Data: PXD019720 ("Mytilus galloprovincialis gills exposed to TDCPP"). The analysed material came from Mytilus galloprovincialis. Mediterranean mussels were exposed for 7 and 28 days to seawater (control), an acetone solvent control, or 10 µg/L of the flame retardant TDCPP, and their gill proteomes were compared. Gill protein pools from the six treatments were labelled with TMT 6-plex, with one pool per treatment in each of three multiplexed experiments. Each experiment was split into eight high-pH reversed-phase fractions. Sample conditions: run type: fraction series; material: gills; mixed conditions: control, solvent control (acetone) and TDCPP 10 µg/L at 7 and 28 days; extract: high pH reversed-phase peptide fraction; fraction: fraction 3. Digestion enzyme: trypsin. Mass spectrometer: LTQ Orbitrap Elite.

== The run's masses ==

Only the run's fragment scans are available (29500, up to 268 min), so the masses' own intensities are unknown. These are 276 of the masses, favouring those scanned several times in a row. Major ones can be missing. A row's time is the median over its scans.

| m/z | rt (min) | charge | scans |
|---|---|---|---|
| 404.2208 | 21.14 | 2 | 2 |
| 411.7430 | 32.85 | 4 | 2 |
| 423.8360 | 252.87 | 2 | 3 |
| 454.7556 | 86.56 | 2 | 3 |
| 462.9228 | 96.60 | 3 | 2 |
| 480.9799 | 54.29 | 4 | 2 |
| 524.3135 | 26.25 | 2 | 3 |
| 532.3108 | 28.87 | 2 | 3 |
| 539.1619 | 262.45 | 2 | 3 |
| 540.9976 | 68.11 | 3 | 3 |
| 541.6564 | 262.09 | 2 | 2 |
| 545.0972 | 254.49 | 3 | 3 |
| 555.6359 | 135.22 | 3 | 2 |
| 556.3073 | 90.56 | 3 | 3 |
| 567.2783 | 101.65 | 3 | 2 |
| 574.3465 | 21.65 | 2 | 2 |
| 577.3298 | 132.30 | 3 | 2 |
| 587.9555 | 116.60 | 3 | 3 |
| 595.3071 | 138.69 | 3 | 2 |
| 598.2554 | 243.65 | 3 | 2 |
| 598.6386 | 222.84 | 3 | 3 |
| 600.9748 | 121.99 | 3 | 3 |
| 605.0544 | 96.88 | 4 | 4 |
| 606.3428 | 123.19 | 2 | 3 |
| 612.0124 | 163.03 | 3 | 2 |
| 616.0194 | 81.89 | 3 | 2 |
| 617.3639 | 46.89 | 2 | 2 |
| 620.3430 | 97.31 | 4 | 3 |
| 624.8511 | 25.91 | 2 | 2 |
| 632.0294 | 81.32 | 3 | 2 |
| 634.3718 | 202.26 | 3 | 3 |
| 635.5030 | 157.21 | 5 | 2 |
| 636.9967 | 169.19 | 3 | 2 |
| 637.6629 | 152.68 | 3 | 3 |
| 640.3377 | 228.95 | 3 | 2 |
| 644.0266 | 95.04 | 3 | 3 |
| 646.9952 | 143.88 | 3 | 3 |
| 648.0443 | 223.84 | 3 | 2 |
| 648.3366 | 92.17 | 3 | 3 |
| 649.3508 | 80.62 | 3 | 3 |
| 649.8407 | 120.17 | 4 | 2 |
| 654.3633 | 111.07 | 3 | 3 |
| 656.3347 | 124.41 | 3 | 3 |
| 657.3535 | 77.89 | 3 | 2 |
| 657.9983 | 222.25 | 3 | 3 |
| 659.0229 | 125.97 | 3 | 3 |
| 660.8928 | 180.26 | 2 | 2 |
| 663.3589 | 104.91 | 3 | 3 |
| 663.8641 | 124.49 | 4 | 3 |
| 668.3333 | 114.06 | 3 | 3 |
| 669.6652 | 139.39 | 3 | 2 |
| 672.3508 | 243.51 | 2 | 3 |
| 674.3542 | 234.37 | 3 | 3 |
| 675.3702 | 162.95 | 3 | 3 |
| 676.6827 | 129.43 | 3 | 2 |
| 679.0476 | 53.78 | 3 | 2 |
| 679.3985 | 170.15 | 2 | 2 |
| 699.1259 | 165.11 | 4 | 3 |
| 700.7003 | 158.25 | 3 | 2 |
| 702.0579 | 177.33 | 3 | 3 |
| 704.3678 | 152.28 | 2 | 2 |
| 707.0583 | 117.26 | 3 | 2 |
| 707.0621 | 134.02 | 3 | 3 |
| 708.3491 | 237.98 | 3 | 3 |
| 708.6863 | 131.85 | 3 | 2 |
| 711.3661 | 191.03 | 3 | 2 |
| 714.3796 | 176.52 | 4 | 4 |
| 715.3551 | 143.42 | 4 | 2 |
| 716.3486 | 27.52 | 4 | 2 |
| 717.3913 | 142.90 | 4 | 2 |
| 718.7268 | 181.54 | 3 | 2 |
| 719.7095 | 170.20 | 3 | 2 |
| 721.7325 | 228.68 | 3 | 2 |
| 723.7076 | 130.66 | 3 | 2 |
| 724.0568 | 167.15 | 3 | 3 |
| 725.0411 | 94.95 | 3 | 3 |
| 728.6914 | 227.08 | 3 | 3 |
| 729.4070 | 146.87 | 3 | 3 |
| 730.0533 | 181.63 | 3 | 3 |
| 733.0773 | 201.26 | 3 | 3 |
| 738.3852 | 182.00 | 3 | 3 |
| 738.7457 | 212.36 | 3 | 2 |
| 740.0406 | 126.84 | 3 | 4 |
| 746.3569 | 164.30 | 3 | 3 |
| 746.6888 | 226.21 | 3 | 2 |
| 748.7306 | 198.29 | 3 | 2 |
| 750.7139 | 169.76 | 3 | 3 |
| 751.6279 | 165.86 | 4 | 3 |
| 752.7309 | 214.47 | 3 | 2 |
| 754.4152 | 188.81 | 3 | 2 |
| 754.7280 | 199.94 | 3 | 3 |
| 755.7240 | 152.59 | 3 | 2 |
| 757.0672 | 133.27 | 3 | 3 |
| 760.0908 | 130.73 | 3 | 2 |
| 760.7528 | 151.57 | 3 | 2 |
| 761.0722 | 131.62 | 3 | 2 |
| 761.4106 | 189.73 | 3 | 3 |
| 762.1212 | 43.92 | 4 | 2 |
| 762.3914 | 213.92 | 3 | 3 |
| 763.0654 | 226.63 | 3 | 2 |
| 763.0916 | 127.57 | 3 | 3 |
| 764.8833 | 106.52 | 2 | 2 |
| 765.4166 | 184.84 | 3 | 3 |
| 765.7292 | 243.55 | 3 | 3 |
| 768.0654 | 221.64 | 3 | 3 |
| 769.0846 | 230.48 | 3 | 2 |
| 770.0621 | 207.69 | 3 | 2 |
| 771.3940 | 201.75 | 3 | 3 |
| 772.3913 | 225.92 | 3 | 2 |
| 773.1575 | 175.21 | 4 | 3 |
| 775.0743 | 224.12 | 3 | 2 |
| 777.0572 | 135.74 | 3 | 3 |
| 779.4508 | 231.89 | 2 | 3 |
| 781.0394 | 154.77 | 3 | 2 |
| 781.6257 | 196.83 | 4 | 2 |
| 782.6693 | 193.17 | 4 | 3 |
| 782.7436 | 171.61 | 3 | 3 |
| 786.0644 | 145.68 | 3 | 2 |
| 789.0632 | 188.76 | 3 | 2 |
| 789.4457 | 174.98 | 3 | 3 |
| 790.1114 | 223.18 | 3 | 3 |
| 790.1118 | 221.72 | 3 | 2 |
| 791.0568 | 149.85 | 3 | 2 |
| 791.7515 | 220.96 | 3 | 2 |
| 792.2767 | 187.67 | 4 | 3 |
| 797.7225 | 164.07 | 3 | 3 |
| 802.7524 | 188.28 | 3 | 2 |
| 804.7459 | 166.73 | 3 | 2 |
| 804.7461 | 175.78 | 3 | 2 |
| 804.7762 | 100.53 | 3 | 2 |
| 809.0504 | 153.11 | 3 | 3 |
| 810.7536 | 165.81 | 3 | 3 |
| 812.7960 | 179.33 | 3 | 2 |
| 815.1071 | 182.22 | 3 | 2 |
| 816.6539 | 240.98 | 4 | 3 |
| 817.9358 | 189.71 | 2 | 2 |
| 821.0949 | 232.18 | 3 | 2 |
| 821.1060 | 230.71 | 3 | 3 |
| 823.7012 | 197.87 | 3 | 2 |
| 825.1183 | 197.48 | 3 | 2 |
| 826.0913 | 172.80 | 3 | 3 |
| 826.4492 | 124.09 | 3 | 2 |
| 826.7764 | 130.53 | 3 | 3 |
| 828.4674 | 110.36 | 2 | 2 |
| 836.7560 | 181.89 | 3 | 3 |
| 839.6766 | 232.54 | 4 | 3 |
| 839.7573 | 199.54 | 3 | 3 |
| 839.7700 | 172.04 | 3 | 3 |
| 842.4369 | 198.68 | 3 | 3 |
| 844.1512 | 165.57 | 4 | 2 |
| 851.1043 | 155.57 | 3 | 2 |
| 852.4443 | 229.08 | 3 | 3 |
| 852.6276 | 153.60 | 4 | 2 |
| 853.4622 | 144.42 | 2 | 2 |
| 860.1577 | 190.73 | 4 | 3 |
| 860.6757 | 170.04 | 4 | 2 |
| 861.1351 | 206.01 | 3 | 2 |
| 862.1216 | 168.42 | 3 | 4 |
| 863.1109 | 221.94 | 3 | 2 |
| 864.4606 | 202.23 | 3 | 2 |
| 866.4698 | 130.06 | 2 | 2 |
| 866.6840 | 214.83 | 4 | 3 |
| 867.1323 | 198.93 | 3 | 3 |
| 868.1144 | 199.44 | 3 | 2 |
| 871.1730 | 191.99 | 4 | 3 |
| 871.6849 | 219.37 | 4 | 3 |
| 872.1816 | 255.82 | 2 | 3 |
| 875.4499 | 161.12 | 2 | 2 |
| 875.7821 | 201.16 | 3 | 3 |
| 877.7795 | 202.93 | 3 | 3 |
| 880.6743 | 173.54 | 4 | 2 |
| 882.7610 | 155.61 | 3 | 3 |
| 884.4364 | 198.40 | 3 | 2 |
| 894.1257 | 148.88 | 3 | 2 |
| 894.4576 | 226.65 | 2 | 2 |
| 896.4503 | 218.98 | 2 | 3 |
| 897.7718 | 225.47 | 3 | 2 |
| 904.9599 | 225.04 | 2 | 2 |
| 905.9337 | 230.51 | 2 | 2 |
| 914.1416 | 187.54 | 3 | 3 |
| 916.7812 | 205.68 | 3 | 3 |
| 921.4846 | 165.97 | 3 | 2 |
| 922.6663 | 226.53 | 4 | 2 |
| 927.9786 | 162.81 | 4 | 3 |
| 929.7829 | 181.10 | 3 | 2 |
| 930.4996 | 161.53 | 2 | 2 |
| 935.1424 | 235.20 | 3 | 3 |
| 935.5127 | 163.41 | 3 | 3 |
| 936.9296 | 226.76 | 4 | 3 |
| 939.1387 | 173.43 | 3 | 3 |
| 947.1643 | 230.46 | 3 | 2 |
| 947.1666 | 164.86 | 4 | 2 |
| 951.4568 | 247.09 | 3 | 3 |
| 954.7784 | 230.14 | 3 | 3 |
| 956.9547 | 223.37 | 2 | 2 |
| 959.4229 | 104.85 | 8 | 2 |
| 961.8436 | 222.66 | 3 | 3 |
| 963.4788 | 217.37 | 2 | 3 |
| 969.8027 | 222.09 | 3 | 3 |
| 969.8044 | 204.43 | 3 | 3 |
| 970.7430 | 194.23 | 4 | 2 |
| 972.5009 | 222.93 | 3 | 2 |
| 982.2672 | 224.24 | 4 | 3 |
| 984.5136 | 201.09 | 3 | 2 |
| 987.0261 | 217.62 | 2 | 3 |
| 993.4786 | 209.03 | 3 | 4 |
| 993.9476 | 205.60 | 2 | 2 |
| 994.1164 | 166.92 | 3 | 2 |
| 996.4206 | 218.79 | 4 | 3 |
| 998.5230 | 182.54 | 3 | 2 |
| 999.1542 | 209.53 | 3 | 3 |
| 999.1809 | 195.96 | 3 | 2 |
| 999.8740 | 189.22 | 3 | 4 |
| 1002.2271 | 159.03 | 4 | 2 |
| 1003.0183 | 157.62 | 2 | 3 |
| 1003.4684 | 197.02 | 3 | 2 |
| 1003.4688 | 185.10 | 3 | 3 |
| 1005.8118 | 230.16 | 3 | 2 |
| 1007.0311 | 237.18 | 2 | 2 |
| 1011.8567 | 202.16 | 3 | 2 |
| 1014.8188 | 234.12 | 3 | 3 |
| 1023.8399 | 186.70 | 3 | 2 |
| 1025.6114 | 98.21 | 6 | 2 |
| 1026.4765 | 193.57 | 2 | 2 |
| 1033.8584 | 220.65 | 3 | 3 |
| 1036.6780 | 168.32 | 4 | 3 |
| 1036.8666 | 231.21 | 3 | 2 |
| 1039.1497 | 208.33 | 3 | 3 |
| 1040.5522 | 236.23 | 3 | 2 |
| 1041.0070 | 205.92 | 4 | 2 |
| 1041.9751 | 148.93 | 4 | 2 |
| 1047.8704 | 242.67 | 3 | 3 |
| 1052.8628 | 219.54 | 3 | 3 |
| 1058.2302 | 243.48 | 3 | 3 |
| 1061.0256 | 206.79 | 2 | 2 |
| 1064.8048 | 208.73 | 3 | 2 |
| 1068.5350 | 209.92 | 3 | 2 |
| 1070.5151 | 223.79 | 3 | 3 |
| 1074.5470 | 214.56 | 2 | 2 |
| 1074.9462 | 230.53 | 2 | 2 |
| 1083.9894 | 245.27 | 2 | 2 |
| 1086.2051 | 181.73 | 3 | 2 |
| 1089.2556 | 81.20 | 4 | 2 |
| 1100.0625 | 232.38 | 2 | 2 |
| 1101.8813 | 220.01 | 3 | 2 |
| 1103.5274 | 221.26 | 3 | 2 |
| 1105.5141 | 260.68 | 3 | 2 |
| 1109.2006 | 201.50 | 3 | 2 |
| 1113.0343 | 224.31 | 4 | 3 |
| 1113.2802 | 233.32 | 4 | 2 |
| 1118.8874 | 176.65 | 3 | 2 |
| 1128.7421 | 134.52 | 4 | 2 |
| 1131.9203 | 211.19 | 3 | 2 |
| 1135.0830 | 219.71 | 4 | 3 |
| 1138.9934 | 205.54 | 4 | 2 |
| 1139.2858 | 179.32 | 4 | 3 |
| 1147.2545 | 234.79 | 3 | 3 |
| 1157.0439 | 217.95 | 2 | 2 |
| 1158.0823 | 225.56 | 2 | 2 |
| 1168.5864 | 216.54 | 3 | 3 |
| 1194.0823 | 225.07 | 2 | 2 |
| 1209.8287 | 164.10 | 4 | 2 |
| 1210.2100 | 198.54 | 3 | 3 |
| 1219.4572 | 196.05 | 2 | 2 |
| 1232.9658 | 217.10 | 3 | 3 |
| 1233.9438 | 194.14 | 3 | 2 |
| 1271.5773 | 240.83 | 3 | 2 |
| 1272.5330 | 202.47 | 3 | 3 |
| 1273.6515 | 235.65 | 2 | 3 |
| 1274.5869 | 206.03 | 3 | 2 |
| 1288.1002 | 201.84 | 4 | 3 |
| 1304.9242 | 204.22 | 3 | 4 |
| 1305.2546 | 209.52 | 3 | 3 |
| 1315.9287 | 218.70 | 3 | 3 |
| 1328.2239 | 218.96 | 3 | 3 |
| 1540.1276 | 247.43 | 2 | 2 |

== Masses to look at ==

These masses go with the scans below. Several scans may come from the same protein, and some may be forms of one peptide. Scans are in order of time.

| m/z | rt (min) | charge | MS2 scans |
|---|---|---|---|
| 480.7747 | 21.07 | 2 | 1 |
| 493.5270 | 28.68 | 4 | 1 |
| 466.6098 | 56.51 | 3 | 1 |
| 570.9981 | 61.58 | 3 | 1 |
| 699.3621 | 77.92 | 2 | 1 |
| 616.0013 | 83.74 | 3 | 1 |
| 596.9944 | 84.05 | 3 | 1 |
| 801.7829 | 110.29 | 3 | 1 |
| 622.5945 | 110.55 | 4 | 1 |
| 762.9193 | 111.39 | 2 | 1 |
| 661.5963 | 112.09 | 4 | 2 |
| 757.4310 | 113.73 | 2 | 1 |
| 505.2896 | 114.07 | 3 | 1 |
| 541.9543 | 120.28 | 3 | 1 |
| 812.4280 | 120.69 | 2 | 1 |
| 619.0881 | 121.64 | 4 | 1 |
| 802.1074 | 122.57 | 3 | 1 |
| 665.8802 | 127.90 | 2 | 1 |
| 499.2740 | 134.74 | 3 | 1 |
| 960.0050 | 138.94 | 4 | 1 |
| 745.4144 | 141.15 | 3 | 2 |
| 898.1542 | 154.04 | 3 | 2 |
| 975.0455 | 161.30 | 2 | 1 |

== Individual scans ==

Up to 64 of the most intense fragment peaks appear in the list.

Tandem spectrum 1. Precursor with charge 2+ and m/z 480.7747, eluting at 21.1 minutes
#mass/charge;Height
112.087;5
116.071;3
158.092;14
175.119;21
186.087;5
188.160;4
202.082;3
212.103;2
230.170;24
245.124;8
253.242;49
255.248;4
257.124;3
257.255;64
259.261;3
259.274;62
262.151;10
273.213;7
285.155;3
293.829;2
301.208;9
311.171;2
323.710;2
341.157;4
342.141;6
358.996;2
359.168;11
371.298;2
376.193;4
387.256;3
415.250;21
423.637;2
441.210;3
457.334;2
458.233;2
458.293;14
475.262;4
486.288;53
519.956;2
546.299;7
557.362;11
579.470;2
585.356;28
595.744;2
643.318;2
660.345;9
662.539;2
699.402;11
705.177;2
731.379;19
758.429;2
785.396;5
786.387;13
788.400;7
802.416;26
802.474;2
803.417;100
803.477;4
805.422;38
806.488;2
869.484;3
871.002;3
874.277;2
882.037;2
Fragment matches: b_3 at 486.288; b_4 at 585.356; cleaved tag at 230.170; y_1 at 175.119; b_2 at 415.250; a_3 at 458.293; y_1-NH3 at 158.092; a_4 at 557.362; b_5 at 699.402; y_3-NH3 at 359.168; y_2 at 262.151; b_1 at 301.208; y_6 at 660.345; y_2-NH3 at 245.124; y_5 at 546.299; a_1 at 273.213; immonium R-NH3 at 112.087; y_4 at 475.262; y_3 at 376.193; a_2 at 387.256; internal NAV at 285.155; y_6-NH3 at 643.318; y_4-NH3 at 458.233
Putative peptide: (+229.16)-ANAVNSR [0.99]
Source protein: Myosin heavy chain (MGAL_10B062845, A0A8B6EPW8)

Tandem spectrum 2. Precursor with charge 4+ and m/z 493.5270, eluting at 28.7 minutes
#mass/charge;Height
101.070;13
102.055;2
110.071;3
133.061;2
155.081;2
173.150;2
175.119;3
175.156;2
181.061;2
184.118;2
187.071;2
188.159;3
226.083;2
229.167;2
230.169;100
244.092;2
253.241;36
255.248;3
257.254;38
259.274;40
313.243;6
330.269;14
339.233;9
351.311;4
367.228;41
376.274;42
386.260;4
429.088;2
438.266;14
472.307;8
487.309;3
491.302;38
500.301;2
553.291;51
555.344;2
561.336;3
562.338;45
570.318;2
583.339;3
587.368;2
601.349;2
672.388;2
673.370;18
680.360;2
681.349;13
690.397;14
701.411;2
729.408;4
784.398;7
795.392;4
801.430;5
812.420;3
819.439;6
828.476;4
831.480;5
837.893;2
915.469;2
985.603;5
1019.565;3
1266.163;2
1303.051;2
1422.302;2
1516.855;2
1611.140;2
Fragment matches: cleaved tag at 230.169; b_3 at 553.291; y_3 at 562.338; y_1 at 376.274; b_1 at 367.228; y_2 at 491.302; y_4-NH3 at 673.370; b_2 at 438.266; y_4 at 690.397; b_4 at 681.349; immonium Q at 101.070; a_1 at 339.233; internal NK(+229.16) at 472.307; y_5 at 819.439; y_5-H2O at 801.430; internal QNK(+229.16)E at 729.408; b_5 at 795.392; internal K(+229.16)E at 487.309; internal NK(+229.16)E-H2O at 583.339; immonium H at 110.071; internal AD at 187.071; b_1^2 at 184.118; internal NK(+229.16)E at 601.349; y_4-H2O at 672.388; internal DQ at 244.092; immonium E at 102.055
Putative peptide: (+229.16)-HADQNK(+229.16)EQADK(+229.16) [0.99]
Source protein: Myosin heavy chain (MGAL_10B062845, A0A8B6EPW8)

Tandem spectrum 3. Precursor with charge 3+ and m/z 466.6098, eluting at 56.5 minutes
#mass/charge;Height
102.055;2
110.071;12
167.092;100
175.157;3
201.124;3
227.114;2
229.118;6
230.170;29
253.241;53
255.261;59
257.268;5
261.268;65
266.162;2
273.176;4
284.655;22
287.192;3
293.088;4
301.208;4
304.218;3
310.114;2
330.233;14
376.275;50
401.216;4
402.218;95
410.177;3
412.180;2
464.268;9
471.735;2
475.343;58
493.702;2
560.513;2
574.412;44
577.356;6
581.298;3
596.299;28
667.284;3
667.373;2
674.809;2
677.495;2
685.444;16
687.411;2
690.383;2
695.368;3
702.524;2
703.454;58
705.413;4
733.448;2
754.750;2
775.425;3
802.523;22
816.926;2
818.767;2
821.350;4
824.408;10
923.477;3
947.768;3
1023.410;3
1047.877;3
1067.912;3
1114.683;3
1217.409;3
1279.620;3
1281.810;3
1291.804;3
Fragment matches: b_2 at 402.218; y_2 at 475.343; y_4 at 703.454; y_1 at 376.275; y_3 at 574.412; cleaved tag at 230.170; b_3 at 596.299; y_5 at 802.523; y_4-H2O at 685.444; immonium H at 110.071; b_5 at 824.408; internal VE at 229.118; internal VE-CO at 201.124; b_1 at 287.192; b_4 at 695.368; b_6 at 923.477; a_4 at 667.373; internal DH(+57.02) at 310.114; immonium E at 102.055
Putative peptide: (+229.16)-GDH(+57.02)VEVVK(+229.16) [0.90]
Source protein: Putative C1q domain containing protein MgC1q6 (MgC1q6, F0V443)

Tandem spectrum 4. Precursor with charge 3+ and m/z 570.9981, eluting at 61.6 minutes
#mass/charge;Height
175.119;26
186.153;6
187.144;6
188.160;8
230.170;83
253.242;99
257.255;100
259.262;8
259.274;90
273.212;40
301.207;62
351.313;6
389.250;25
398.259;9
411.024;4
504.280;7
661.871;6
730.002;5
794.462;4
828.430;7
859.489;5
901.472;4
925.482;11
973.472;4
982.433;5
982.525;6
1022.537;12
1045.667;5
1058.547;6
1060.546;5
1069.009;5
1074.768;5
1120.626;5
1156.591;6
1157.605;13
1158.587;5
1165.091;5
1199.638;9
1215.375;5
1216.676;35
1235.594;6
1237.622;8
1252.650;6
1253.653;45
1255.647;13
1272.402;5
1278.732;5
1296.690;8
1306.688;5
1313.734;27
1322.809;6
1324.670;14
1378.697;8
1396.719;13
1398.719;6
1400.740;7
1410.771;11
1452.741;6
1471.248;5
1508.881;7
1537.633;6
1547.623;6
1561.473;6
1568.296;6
Fragment matches: cleaved tag at 230.170; b_1 at 301.207; a_1 at 273.212; y_8 at 1216.676; y_9 at 1313.734; y_1 at 175.119; y_3 at 389.250; internal PPEK(+229.16)ED at 925.482; y_10 at 1410.771; y_8-NH3 at 1199.638; b_2 at 398.259; y_9-NH3 at 1296.690; internal PEK(+229.16)ED at 828.430; y_4 at 504.280; b_8^2 at 661.871
Putative peptide: (+229.16)-APPPEK(+229.16)EDTIR [0.99]
Source protein: Sulfhydryl light chain (MGAL_10B060942, A0A8B6HJD5)

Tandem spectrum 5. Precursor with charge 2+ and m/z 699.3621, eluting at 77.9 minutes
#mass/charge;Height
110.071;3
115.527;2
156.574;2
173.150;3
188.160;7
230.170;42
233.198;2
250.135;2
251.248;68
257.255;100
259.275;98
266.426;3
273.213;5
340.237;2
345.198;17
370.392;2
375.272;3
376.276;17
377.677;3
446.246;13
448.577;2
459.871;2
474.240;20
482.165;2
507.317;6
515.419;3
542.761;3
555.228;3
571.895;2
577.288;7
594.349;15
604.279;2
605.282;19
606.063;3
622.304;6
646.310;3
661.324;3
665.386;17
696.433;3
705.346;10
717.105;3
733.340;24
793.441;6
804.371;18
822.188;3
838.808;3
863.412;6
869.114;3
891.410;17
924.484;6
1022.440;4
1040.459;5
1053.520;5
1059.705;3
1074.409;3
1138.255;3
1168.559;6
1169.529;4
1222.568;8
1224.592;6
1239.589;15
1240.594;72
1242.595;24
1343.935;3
Fragment matches: cleaved tag at 230.170; b_4 at 733.340; b_2 at 474.240; b_3 at 605.282; b_5 at 804.371; b_6 at 891.410; b_1 at 345.198; y_4 at 665.386; y_1 at 376.276; y_3 at 594.349; a_2 at 446.246; a_4 at 705.346; a_3 at 577.288; y_5 at 793.441; y_2 at 507.317; y_6 at 924.484; a_6 at 863.412; y_7 at 1053.520
Putative peptide: (+229.16)-DEMQASMK(+229.16) [0.99]
Source protein: Myosin heavy chain (MGAL_10B062845, A0A8B6EPW8)

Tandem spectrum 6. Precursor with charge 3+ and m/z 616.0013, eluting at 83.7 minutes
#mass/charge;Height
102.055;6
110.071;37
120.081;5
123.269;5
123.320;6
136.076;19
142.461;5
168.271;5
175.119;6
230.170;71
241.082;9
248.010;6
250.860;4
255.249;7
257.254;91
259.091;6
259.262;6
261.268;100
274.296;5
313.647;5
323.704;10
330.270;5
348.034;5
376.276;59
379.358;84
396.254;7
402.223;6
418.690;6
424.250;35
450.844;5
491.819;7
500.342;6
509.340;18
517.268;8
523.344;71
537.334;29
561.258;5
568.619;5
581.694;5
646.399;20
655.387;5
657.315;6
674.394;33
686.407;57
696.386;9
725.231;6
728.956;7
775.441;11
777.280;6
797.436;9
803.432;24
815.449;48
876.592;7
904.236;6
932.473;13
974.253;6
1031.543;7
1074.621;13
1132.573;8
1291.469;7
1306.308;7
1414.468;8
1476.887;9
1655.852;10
Fragment matches: cleaved tag at 230.170; y_2 at 523.344; y_1 at 376.276; y_3 at 686.407; y_4 at 815.449; immonium H at 110.071; b_1 at 424.250; b_3 at 674.394; b_2 at 537.334; b_4 at 803.432; a_3 at 646.399; immonium Y at 136.076; a_2 at 509.340; b_5 at 932.473; a_4 at 775.441; internal EE-H2O at 241.082; y_4-H2O at 797.436; a_1 at 396.254; b_6 at 1031.543; b_4^2 at 402.223; internal EE at 259.091; immonium E at 102.055; immonium F at 120.081
Putative peptide: (+229.16)-H(+57.02)LHEEVEYFK(+229.16) [0.90]
Source protein: Putative C1q domain containing protein MgC1q6 (MgC1q6, F0V443)

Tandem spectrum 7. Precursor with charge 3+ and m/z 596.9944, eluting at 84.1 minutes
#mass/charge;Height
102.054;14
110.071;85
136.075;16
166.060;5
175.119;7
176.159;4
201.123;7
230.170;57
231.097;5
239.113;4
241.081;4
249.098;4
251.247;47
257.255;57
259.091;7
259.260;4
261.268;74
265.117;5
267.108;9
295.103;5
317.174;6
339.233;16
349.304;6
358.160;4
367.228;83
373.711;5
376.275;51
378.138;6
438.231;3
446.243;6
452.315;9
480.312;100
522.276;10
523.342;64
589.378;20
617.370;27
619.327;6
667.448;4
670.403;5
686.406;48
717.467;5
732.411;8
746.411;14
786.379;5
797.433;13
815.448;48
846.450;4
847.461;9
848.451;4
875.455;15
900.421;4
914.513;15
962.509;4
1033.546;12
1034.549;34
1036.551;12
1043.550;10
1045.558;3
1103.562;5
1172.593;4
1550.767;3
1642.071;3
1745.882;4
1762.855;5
Compared with scan 6, this peptide measures about 57.02 Da lighter. The peaks in common include scan 6's y_1, y_2, y_3 and y_4. Moved by the same mass, divided by the ion's charge: scan 6's b_1 to 367.228, b_2 to 480.312, b_3 to 617.370, b_4 to 746.411, b_4^2 to 373.711.
Fragment matches: b_2 at 480.312; immonium H at 110.071; b_1 at 367.228; y_2 at 523.342; cleaved tag at 230.170; y_1 at 376.275; y_4 at 815.448; y_3 at 686.406; b_3 at 617.370; a_3 at 589.378; a_1 at 339.233; immonium Y at 136.075; y_5 at 914.513; b_5 at 875.455; immonium E at 102.054; b_4 at 746.411; y_4-H2O at 797.433; y_6 at 1043.550; internal HE at 267.108; a_2 at 452.315; a_5 at 847.461; internal EE at 259.091; b_4^2 at 373.711; b_7 at 1103.562; internal EE-CO at 231.097; internal HE-CO at 239.113; y_7 at 1172.593; internal HE-H2O at 249.098; internal EEV at 358.160; internal EE-H2O at 241.081; b_5^2 at 438.231
Putative peptide: (+229.16)-HLHEEVEYFK(+229.16) [0.99]
Source protein: Putative C1q domain containing protein MgC1q6 (MgC1q6, F0V443)

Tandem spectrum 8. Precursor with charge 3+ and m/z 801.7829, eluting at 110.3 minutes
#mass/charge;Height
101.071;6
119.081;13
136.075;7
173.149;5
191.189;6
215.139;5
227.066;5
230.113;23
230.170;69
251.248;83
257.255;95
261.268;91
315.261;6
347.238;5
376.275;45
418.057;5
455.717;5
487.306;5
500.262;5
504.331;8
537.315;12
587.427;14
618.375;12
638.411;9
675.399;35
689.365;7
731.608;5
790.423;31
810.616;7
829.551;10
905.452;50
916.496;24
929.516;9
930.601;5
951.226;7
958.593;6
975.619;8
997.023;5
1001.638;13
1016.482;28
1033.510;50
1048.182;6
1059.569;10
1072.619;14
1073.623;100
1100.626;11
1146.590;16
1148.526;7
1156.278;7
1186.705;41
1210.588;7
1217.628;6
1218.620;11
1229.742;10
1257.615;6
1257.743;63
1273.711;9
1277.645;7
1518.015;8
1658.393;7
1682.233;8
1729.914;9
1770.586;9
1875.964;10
Fragment matches: b_5 at 1073.623; cleaved tag at 230.170; b_7 at 1257.743; y_6 at 905.452; y_7 at 1033.510; y_1 at 376.275; b_6 at 1186.705; y_4 at 675.399; y_5 at 790.423; y_7-NH3 at 1016.482; y_8 at 1146.590; b_1 at 587.427; b_5^2 at 537.315; y_3 at 618.375; b_3 at 829.551; a_7 at 1229.742; y_2 at 504.331; y_9 at 1217.628; immonium Q at 101.071; b_4 at 958.593; a_4 at 930.601; y_2-NH3 at 487.306
Putative peptide: (+229.16)-K(+229.16)LEEDLAIQDDGNQK(+229.16) [0.99]
Source protein: Myosin heavy chain (MGAL_10B062845, A0A8B6EPW8)

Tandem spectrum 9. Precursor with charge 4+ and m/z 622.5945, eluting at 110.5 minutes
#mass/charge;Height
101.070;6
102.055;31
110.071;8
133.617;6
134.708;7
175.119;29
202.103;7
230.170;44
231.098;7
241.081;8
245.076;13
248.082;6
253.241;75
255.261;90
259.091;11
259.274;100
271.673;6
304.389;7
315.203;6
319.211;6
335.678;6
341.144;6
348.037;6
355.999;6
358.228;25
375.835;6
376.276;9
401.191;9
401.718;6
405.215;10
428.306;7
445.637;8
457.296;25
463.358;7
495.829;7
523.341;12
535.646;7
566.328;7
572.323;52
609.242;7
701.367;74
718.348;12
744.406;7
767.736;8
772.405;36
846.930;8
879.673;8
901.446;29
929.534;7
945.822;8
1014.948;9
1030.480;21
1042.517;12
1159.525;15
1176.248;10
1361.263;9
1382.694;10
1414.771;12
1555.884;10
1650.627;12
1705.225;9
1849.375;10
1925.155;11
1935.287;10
Fragment matches: b_4 at 701.367; b_3 at 572.323; cleaved tag at 230.170; b_5 at 772.405; immonium E at 102.055; y_1 at 175.119; b_6 at 901.446; b_2 at 457.296; b_1 at 358.228; b_7 at 1030.480; b_8 at 1159.525; a_5 at 744.406; immonium Q at 101.070
Putative peptide: (+229.16)-QVDEAEEEITRLNAQK(+229.16)R [0.99]
Source protein: Myosin heavy chain (MGAL_10B062845, A0A8B6EPW8)

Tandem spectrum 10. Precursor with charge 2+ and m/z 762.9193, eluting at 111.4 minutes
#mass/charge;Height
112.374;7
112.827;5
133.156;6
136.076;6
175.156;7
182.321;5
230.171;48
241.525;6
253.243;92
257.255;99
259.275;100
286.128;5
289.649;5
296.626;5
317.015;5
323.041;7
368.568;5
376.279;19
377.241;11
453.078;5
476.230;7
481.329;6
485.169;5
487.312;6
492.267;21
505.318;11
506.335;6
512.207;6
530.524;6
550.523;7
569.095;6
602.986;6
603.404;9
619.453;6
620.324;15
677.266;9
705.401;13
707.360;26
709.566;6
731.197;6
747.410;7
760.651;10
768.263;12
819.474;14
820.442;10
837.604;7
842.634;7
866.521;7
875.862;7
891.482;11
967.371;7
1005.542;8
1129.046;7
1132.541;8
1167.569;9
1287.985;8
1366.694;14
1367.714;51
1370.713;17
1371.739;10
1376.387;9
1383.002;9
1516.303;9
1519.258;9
Fragment matches: cleaved tag at 230.171; b_4 at 707.360; b_2 at 492.267; y_1 at 376.279; b_3 at 620.324; y_4 at 705.401; b_6 at 891.482; y_2 at 505.318; b_1 at 377.241; b_5 at 820.442; b_8-NH3 at 1132.541; y_2-H2O at 487.312
Putative peptide: (+229.16)-FDQSLAEEK(+229.16) [0.99]
Source protein: Myosin heavy chain (MGAL_10B062845, A0A8B6EPW8)

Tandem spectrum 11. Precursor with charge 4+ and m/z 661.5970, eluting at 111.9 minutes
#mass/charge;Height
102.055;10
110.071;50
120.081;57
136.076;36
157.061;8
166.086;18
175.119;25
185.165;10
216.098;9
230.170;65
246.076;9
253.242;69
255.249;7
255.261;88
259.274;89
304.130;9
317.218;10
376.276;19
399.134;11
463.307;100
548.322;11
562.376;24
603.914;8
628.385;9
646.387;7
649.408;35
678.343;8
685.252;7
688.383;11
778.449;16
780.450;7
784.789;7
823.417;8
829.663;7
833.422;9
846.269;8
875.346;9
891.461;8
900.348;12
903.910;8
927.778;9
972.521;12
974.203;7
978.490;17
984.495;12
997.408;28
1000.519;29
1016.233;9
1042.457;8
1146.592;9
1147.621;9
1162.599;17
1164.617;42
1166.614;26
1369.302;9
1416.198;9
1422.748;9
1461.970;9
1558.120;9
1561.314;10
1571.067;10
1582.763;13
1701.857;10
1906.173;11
Fragment matches: y_2 at 463.307; cleaved tag at 230.170; immonium H at 110.071; y_4 at 649.408; b_6 at 1000.519; y_3 at 562.376; y_1 at 376.276; y_5 at 778.449; immonium E at 102.055
Putative peptide: (+229.16)-REEEVQHALQSAEEESVSK(+229.16) [0.90]
Source protein: Myosin heavy chain (MGAL_10B062845, A0A8B6EPW8)

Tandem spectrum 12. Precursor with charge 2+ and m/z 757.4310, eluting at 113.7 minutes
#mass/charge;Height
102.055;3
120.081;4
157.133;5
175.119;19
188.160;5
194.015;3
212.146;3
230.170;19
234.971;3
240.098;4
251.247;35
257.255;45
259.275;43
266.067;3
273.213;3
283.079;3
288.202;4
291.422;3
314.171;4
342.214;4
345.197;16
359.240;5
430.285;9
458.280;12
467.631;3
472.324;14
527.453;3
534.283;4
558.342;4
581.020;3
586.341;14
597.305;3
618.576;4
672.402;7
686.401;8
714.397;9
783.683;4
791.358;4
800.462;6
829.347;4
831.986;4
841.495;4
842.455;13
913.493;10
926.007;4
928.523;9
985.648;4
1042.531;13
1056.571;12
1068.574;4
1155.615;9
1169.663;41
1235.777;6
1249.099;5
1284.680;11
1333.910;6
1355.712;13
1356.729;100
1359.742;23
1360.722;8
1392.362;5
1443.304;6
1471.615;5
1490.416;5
Fragment matches: y_10 at 1169.663; cleaved tag at 230.170; y_1 at 175.119; b_1 at 345.197; b_3 at 586.341; y_4 at 472.324; b_5 at 842.455; b_7 at 1042.531; b_2 at 458.280; y_9 at 1056.571; b_6 at 913.493; b_4 at 714.397; a_2 at 430.285; y_8 at 928.523; b_8 at 1155.615; a_4 at 686.401; y_6 at 672.402; y_7 at 800.462; y_3 at 359.240; y_3-NH3 at 342.214; a_3 at 558.342; y_2 at 288.202; internal AEL at 314.171; immonium E at 102.055
Putative peptide: (+229.16)-DLQQQAELAIR [0.99]
Source protein: Myosin heavy chain (MGAL_10B062845, A0A8B6EPW8)

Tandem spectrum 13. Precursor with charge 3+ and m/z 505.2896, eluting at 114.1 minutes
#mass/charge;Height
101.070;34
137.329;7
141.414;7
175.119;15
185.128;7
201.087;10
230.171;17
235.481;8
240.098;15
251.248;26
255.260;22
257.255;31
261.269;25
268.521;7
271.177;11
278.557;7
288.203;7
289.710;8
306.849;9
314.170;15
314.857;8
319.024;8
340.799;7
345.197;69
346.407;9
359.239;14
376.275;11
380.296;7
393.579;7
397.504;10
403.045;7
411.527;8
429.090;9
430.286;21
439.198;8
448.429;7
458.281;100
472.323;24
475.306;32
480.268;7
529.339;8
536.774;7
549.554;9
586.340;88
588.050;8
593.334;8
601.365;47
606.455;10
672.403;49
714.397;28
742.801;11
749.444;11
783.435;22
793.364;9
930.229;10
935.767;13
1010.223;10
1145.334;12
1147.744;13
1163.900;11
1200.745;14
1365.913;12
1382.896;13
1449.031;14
The same neutral mass as scan 12, in a different charge state and at about the same time. Shared peaks include that scan's b_2, b_3, b_4, y_1, y_2, y_3, y_4 and y_6.
Fragment matches: b_2 at 458.281; b_3 at 586.340; b_1 at 345.197; y_6 at 672.403; y_5 at 601.365; immonium Q at 101.070; b_4 at 714.397; y_4 at 472.323; y_7-NH3 at 783.435; a_2 at 430.286; cleaved tag at 230.171; y_1 at 175.119; internal AEL at 314.170; y_3 at 359.239; y_2-NH3 at 271.177; internal AE at 201.087; internal LA at 185.128; y_2 at 288.203
Putative peptide: (+229.16)-DLQQQAELAIR [0.99]
Source protein: Myosin heavy chain (MGAL_10B062845, A0A8B6EPW8)

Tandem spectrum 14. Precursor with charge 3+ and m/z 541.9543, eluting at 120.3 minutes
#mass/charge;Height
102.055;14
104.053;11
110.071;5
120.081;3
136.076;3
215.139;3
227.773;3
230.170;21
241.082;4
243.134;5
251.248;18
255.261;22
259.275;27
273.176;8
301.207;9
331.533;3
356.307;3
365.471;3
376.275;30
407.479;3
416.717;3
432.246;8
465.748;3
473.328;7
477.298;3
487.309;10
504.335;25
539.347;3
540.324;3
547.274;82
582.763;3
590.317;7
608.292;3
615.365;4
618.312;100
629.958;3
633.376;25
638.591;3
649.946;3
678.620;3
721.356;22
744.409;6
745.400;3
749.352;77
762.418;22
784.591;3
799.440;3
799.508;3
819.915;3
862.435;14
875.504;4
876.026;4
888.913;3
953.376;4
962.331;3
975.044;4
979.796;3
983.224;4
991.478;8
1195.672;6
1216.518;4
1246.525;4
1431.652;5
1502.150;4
Fragment matches: b_4 at 618.312; b_3 at 547.274; b_5 at 749.352; y_1 at 376.275; y_2 at 504.335; y_3 at 633.376; a_5 at 721.356; y_4 at 762.418; cleaved tag at 230.170; immonium E at 102.055; b_6 at 862.435; immonium M at 104.053; y_2-NH3 at 487.309; b_1 at 301.207; b_2 at 432.246; b_7 at 991.478; a_4 at 590.317; y_4-H2O at 744.409; internal LE at 243.134; y_3-H2O at 615.365; y_5 at 875.504; internal LE-CO at 215.139
Putative peptide: (+229.16)-AMDAMLEEQK(+229.16) [0.99]
Source protein: Myosin heavy chain (MGAL_10B062845, A0A8B6EPW8)

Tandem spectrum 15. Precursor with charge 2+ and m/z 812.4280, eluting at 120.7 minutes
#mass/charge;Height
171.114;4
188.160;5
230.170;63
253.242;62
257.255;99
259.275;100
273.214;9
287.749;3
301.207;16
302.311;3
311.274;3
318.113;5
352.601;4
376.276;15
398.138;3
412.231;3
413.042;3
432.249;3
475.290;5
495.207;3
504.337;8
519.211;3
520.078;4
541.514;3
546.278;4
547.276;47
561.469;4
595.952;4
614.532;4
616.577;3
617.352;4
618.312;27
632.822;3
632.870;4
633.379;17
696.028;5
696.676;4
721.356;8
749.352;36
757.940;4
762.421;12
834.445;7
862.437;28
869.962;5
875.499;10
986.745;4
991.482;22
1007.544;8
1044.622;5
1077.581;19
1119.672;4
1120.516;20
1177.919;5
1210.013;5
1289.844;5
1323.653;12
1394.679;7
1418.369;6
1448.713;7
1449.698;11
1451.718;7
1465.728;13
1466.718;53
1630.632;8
Same neutral mass as scan 14, in a different charge state and at about the same time. Recurring here: scan 14's b_5, b_6, b_7, y_1, y_2, y_3, y_4 and y_5.
Fragment matches: cleaved tag at 230.170; b_3 at 547.276; b_5 at 749.352; b_6 at 862.437; b_4 at 618.312; b_7 at 991.482; b_8 at 1120.516; y_7 at 1077.581; y_3 at 633.379; b_1 at 301.207; y_1 at 376.276; y_9 at 1323.653; y_4 at 762.421; y_5 at 875.499; a_1 at 273.214; y_2 at 504.337; a_5 at 721.356; a_6 at 834.445; internal MDA at 318.113; b_2 at 432.249
Putative peptide: (+229.16)-AMDAMLEEQK(+229.16) [0.99]
Source protein: Myosin heavy chain (MGAL_10B062845, A0A8B6EPW8)

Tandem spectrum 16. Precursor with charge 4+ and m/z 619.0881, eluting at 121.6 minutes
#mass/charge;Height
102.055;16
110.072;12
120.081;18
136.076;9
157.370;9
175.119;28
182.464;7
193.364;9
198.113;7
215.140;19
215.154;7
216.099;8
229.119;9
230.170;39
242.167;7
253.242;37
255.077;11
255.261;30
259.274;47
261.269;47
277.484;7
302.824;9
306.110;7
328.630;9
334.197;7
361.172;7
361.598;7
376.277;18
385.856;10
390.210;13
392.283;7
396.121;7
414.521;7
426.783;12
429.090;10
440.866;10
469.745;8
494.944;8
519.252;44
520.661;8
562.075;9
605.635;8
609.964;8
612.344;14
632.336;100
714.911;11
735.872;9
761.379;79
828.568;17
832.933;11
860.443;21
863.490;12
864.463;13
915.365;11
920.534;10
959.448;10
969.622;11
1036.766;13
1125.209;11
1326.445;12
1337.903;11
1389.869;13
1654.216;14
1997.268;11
Fragment matches: y_5 at 632.336; y_6 at 761.379; y_4 at 519.252; cleaved tag at 230.170; y_1 at 175.119; y_7 at 860.443; b_3 at 828.568; immonium E at 102.055; y_3 at 390.210; b_8^2 at 714.911
Putative peptide: (+229.16)-K(+229.16)LQQEVEDANVELESQR [0.99]
Source protein: Myosin heavy chain (MGAL_10B062845, A0A8B6EPW8)

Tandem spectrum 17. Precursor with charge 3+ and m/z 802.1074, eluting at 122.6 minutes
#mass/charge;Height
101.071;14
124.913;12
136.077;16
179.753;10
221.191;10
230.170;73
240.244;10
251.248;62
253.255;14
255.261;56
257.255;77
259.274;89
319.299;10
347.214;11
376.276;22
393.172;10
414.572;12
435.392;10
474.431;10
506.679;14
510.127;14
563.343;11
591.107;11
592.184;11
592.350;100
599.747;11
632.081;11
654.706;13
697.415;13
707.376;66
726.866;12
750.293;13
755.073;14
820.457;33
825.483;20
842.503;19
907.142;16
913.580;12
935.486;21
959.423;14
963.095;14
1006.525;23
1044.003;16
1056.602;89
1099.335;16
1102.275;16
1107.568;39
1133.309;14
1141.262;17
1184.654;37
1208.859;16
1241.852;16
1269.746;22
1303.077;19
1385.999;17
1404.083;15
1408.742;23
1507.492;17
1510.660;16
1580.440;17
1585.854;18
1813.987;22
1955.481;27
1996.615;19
Fragment matches: y_3 at 592.350; b_7 at 1056.602; cleaved tag at 230.170; y_4 at 707.376; y_8 at 1107.568; b_8 at 1184.654; y_5 at 820.457; y_7 at 1006.525; y_1 at 376.276; y_6 at 935.486; b_5-NH3 at 825.483; b_5 at 842.503; immonium Q at 101.071; b_4-NH3 at 697.415
Putative peptide: (+229.16)-RSQLQVDQLTADLN(+0.98)SEK(+229.16) [0.99]
Source protein: Myosin heavy chain (MGAL_10B062845, A0A8B6EPW8)

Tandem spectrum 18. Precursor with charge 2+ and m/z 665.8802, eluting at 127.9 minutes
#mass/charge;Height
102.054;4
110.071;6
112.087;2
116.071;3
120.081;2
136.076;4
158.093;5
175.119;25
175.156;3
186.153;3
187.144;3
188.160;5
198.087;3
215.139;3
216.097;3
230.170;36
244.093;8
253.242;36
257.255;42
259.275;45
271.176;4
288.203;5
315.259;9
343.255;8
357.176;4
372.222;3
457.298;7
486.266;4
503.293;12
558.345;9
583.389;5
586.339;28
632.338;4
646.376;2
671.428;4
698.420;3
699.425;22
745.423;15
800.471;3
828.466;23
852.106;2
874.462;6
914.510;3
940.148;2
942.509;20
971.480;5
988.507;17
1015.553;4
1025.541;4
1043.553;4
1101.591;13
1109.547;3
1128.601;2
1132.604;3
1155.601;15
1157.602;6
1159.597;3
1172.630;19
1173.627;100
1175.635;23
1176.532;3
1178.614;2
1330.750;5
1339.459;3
Fragment matches: cleaved tag at 230.170; b_3 at 586.339; y_1 at 175.119; b_5 at 828.466; b_4 at 699.425; b_6 at 942.509; y_8 at 988.507; y_6 at 745.423; y_4 at 503.293; a_3 at 558.345; a_1 at 315.259; b_1 at 343.255; b_2 at 457.298; y_7 at 874.462; y_2 at 288.203; y_1-NH3 at 158.093; precursor at 1330.750; y_8-NH3 at 971.480; internal NEL at 357.176; a_4 at 671.428; immonium E at 102.054; b_7 at 1043.553; y_4-NH3 at 486.266; b_7-H2O at 1025.541; y_5 at 632.338; y_2-NH3 at 271.176; a_6 at 914.510; a_5 at 800.471; y_3-NH3 at 372.222; immonium R-NH3 at 112.087
Putative peptide: (+229.16)-LNELENTLR [0.99]
Source protein: Myosin heavy chain (MGAL_10B062845, A0A8B6EPW8)

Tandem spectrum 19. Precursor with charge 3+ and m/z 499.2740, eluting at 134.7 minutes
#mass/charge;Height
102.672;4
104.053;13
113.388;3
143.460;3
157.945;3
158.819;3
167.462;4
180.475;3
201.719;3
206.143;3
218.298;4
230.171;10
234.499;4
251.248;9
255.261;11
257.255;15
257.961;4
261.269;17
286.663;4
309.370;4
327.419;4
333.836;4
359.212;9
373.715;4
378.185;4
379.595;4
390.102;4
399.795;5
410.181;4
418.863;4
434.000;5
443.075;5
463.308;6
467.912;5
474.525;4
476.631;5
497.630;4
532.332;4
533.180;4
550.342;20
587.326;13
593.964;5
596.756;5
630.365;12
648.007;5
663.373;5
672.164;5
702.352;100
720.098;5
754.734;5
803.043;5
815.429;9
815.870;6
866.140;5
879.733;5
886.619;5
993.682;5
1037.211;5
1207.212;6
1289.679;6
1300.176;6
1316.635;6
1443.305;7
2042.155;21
Fragment matches: b_4 at 702.352; y_3 at 550.342; immonium M at 104.053; b_3 at 587.326; cleaved tag at 230.171; b_5 at 815.429; b_1 at 359.212; y_2 at 463.308; y_4-H2O at 663.373; y_3-H2O at 532.332
Putative peptide: (+229.16)-ELDDLMSSK(+229.16) [0.99]
Source protein: Myosin heavy chain (MGAL_10B062845, A0A8B6EPW8)

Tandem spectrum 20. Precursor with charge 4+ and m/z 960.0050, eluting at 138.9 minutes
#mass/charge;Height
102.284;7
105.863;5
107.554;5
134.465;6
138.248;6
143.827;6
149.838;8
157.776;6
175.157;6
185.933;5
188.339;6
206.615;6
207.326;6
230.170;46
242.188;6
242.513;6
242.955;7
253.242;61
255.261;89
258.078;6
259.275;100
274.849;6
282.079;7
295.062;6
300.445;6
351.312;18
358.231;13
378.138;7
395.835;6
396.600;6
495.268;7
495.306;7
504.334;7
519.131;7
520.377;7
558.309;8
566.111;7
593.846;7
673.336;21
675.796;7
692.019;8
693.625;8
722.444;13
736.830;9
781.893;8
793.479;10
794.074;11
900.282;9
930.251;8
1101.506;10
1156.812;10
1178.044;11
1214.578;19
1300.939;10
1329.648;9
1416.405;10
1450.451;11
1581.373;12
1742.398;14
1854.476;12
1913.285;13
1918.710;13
Fragment matches: cleaved tag at 230.170; b_4 at 673.336; b_9 at 1214.578; b_1 at 358.231; y_4 at 722.444; b_8 at 1101.506; y_5 at 793.479; b_3 at 558.309; y_2 at 504.334
Putative peptide: (+229.16)-QAEDDNQALK(+229.16)DQLEEEEDQK(+229.16)AAFQK(+229.16) [0.90]
Source protein: Myosin heavy chain (MGAL_10B062845, A0A8B6EPW8)

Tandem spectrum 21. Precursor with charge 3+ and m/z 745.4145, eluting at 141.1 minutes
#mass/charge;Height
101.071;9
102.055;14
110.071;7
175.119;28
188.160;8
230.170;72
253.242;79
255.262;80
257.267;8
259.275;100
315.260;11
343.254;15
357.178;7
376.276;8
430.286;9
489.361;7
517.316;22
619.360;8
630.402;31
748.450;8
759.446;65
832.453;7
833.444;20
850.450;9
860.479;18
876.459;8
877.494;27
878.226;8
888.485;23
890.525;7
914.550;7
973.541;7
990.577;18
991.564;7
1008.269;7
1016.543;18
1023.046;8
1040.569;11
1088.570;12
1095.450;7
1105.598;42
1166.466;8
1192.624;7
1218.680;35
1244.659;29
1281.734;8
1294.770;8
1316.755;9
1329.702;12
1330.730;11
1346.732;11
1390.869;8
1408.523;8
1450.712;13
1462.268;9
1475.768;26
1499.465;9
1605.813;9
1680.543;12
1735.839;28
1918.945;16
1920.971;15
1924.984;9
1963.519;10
Fragment matches: cleaved tag at 230.170; b_5 at 759.446; y_7 at 1105.598; y_8 at 1218.680; b_4 at 630.402; b_9 at 1244.659; y_1 at 175.119; y_5 at 877.494; y_10 at 1475.768; b_6 at 888.485; b_3 at 517.316; y_6 at 990.577; b_7 at 1016.543; y_5-NH3 at 860.479; b_1 at 343.254; immonium E at 102.055; y_9-NH3 at 1329.702; y_7-NH3 at 1088.570; y_9 at 1346.732; a_1 at 315.260; b_2 at 430.286; immonium Q at 101.071; y_12-H2O^2 at 850.450; y_4 at 748.450; y_6-NH3 at 973.541; internal QLD at 357.178
Putative peptide: (+229.16)-ISSLEEQLDIESK(+229.16)ER [0.99]
Source protein: Myosin heavy chain (MGAL_10B062845, A0A8B6EPW8)

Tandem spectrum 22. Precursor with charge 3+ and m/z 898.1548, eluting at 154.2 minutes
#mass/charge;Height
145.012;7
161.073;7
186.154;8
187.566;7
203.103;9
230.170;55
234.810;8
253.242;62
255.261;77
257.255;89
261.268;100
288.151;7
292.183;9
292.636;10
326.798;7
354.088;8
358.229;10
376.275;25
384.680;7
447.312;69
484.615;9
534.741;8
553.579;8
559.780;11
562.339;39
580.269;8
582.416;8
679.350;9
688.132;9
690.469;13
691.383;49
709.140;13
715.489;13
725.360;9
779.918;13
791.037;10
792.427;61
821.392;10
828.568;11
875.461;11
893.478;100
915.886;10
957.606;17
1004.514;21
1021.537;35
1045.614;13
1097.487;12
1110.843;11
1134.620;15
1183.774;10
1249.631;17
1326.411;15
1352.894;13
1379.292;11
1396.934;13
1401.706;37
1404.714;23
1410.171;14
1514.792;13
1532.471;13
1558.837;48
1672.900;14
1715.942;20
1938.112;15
Fragment matches: y_6 at 893.478; y_2 at 447.312; y_5 at 792.427; cleaved tag at 230.170; y_4 at 691.383; b_9 at 1558.837; y_3 at 562.339; y_7 at 1021.537; y_1 at 376.275; y_7-NH3 at 1004.514; b_4 at 957.606; y_8 at 1134.620; b_2 at 715.489; b_9^2 at 779.918; b_3 at 828.568; y_6-H2O at 875.461; b_1 at 358.229
Putative peptide: (+229.16)-QK(+229.16)IEELEDDLQTTEDAK(+229.16) [0.99]
Source protein: Myosin heavy chain (MGAL_10B062845, A0A8B6EPW8)

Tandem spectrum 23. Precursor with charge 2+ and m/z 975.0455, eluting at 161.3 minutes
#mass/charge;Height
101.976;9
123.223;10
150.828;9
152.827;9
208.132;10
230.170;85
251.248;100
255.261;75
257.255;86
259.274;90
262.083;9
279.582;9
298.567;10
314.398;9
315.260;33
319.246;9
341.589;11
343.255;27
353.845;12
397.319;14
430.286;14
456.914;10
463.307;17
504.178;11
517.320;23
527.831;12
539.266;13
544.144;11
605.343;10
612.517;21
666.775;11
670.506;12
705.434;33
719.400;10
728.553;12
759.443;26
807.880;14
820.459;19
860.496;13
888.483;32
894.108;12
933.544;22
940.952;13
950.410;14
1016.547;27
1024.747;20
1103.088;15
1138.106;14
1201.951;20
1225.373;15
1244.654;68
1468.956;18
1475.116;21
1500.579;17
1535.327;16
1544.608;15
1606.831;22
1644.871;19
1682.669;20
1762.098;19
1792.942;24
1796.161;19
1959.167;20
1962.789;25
Compared with scan 21, the neutral mass is about 285.15 Da lighter. Recurring here: that scan's b_1, b_2, b_3, b_5, b_6, b_7 and b_9. Moved by the same mass: that scan's y_4 to 463.307 (y_2 here), y_6 to 705.434 (y_4 here), y_7 to 820.459 (y_5 here), y_8 to 933.544 (y_6 here).
Fragment matches: cleaved tag at 230.170; b_9 at 1244.654; a_1 at 315.260; y_4 at 705.434; b_6 at 888.483; b_1 at 343.255; b_7 at 1016.547; b_5 at 759.443; b_3 at 517.320; y_6 at 933.544; y_12 at 1606.831; y_5 at 820.459; y_2 at 463.307; b_2 at 430.286; a_6 at 860.496
Putative peptide: (+229.16)-ISSLEEQLDIESK(+229.16) [0.99]
Source protein: Myosin heavy chain (MGAL_10B062845, A0A8B6EPW8)

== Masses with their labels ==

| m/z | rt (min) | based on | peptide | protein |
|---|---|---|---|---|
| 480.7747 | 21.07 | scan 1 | (+229.16)-ANAVNSR | Myosin heavy chain (A0A8B6EPW8) |
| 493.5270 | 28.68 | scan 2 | (+229.16)-HADQNK(+229.16)EQADK(+229.16) | Myosin heavy chain (A0A8B6EPW8) |
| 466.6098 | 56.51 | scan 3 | (+229.16)-GDH(+57.02)VEVVK(+229.16) | MgC1q6 |
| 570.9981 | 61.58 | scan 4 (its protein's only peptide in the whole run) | (+229.16)-APPPEK(+229.16)EDTIR | Sulfhydryl light chain (A0A8B6HJD5) (rests on one peptide) |
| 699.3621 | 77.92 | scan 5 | (+229.16)-DEMQASMK(+229.16) | Myosin heavy chain (A0A8B6EPW8) |
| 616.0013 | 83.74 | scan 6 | (+229.16)-H(+57.02)LHEEVEYFK(+229.16) | MgC1q6 |
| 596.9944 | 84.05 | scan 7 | (+229.16)-HLHEEVEYFK(+229.16) | MgC1q6 |
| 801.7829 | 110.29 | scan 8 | (+229.16)-K(+229.16)LEEDLAIQDDGNQK(+229.16) | Myosin heavy chain (A0A8B6EPW8) |
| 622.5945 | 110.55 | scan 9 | (+229.16)-QVDEAEEEITRLNAQK(+229.16)R | Myosin heavy chain (A0A8B6EPW8) |
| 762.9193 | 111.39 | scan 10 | (+229.16)-FDQSLAEEK(+229.16) | Myosin heavy chain (A0A8B6EPW8) |
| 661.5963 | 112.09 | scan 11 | (+229.16)-REEEVQHALQSAEEESVSK(+229.16) | Myosin heavy chain (A0A8B6EPW8) |
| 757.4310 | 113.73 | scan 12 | (+229.16)-DLQQQAELAIR | Myosin heavy chain (A0A8B6EPW8) |
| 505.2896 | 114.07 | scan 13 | (+229.16)-DLQQQAELAIR | Myosin heavy chain (A0A8B6EPW8) |
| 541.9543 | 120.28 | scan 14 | (+229.16)-AMDAMLEEQK(+229.16) | Myosin heavy chain (A0A8B6EPW8) |
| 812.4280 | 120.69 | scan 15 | (+229.16)-AMDAMLEEQK(+229.16) | Myosin heavy chain (A0A8B6EPW8) |
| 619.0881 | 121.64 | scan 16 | (+229.16)-K(+229.16)LQQEVEDANVELESQR | Myosin heavy chain (A0A8B6EPW8) |
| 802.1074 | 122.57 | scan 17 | (+229.16)-RSQLQVDQLTADLN(+0.98)SEK(+229.16) | Myosin heavy chain (A0A8B6EPW8) |
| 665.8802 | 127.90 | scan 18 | (+229.16)-LNELENTLR | Myosin heavy chain (A0A8B6EPW8) |
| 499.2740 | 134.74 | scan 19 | (+229.16)-ELDDLMSSK(+229.16) | Myosin heavy chain (A0A8B6EPW8) |
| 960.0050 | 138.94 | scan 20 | (+229.16)-QAEDDNQALK(+229.16)DQLEEEEDQK(+229.16)AAFQK(+229.16) | Myosin heavy chain (A0A8B6EPW8) |
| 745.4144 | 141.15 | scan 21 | (+229.16)-ISSLEEQLDIESK(+229.16)ER | Myosin heavy chain (A0A8B6EPW8) |
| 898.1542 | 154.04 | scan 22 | (+229.16)-QK(+229.16)IEELEDDLQTTEDAK(+229.16) | Myosin heavy chain (A0A8B6EPW8) |
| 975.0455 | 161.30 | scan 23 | (+229.16)-ISSLEEQLDIESK(+229.16) | Myosin heavy chain (A0A8B6EPW8) |

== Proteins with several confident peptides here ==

- Scans 1, 2, 5, 8, 9, 10, 11, 12, 13, 14, 15, 16, 17, 18, 19, 20, 21, 22 and 23: 17 peptides of Myosin heavy chain (MGAL_10B062845, A0A8B6EPW8). These scans cover residues 507-521, 613-631, 865-889, 949-965, 978-986, 1037-1045, 1061-1087, 1138-1144, 1153-1163, 1194-1201, 1286-1302, 1326-1334, 1348-1362, 1389-1399 and 1410-1426 of its 1489 residues.
- Scans 3, 6 and 7: 2 peptides of Putative C1q domain containing protein MgC1q6 (MgC1q6, F0V443). These scans cover residues 90-99 and 201-208 of its 231 residues.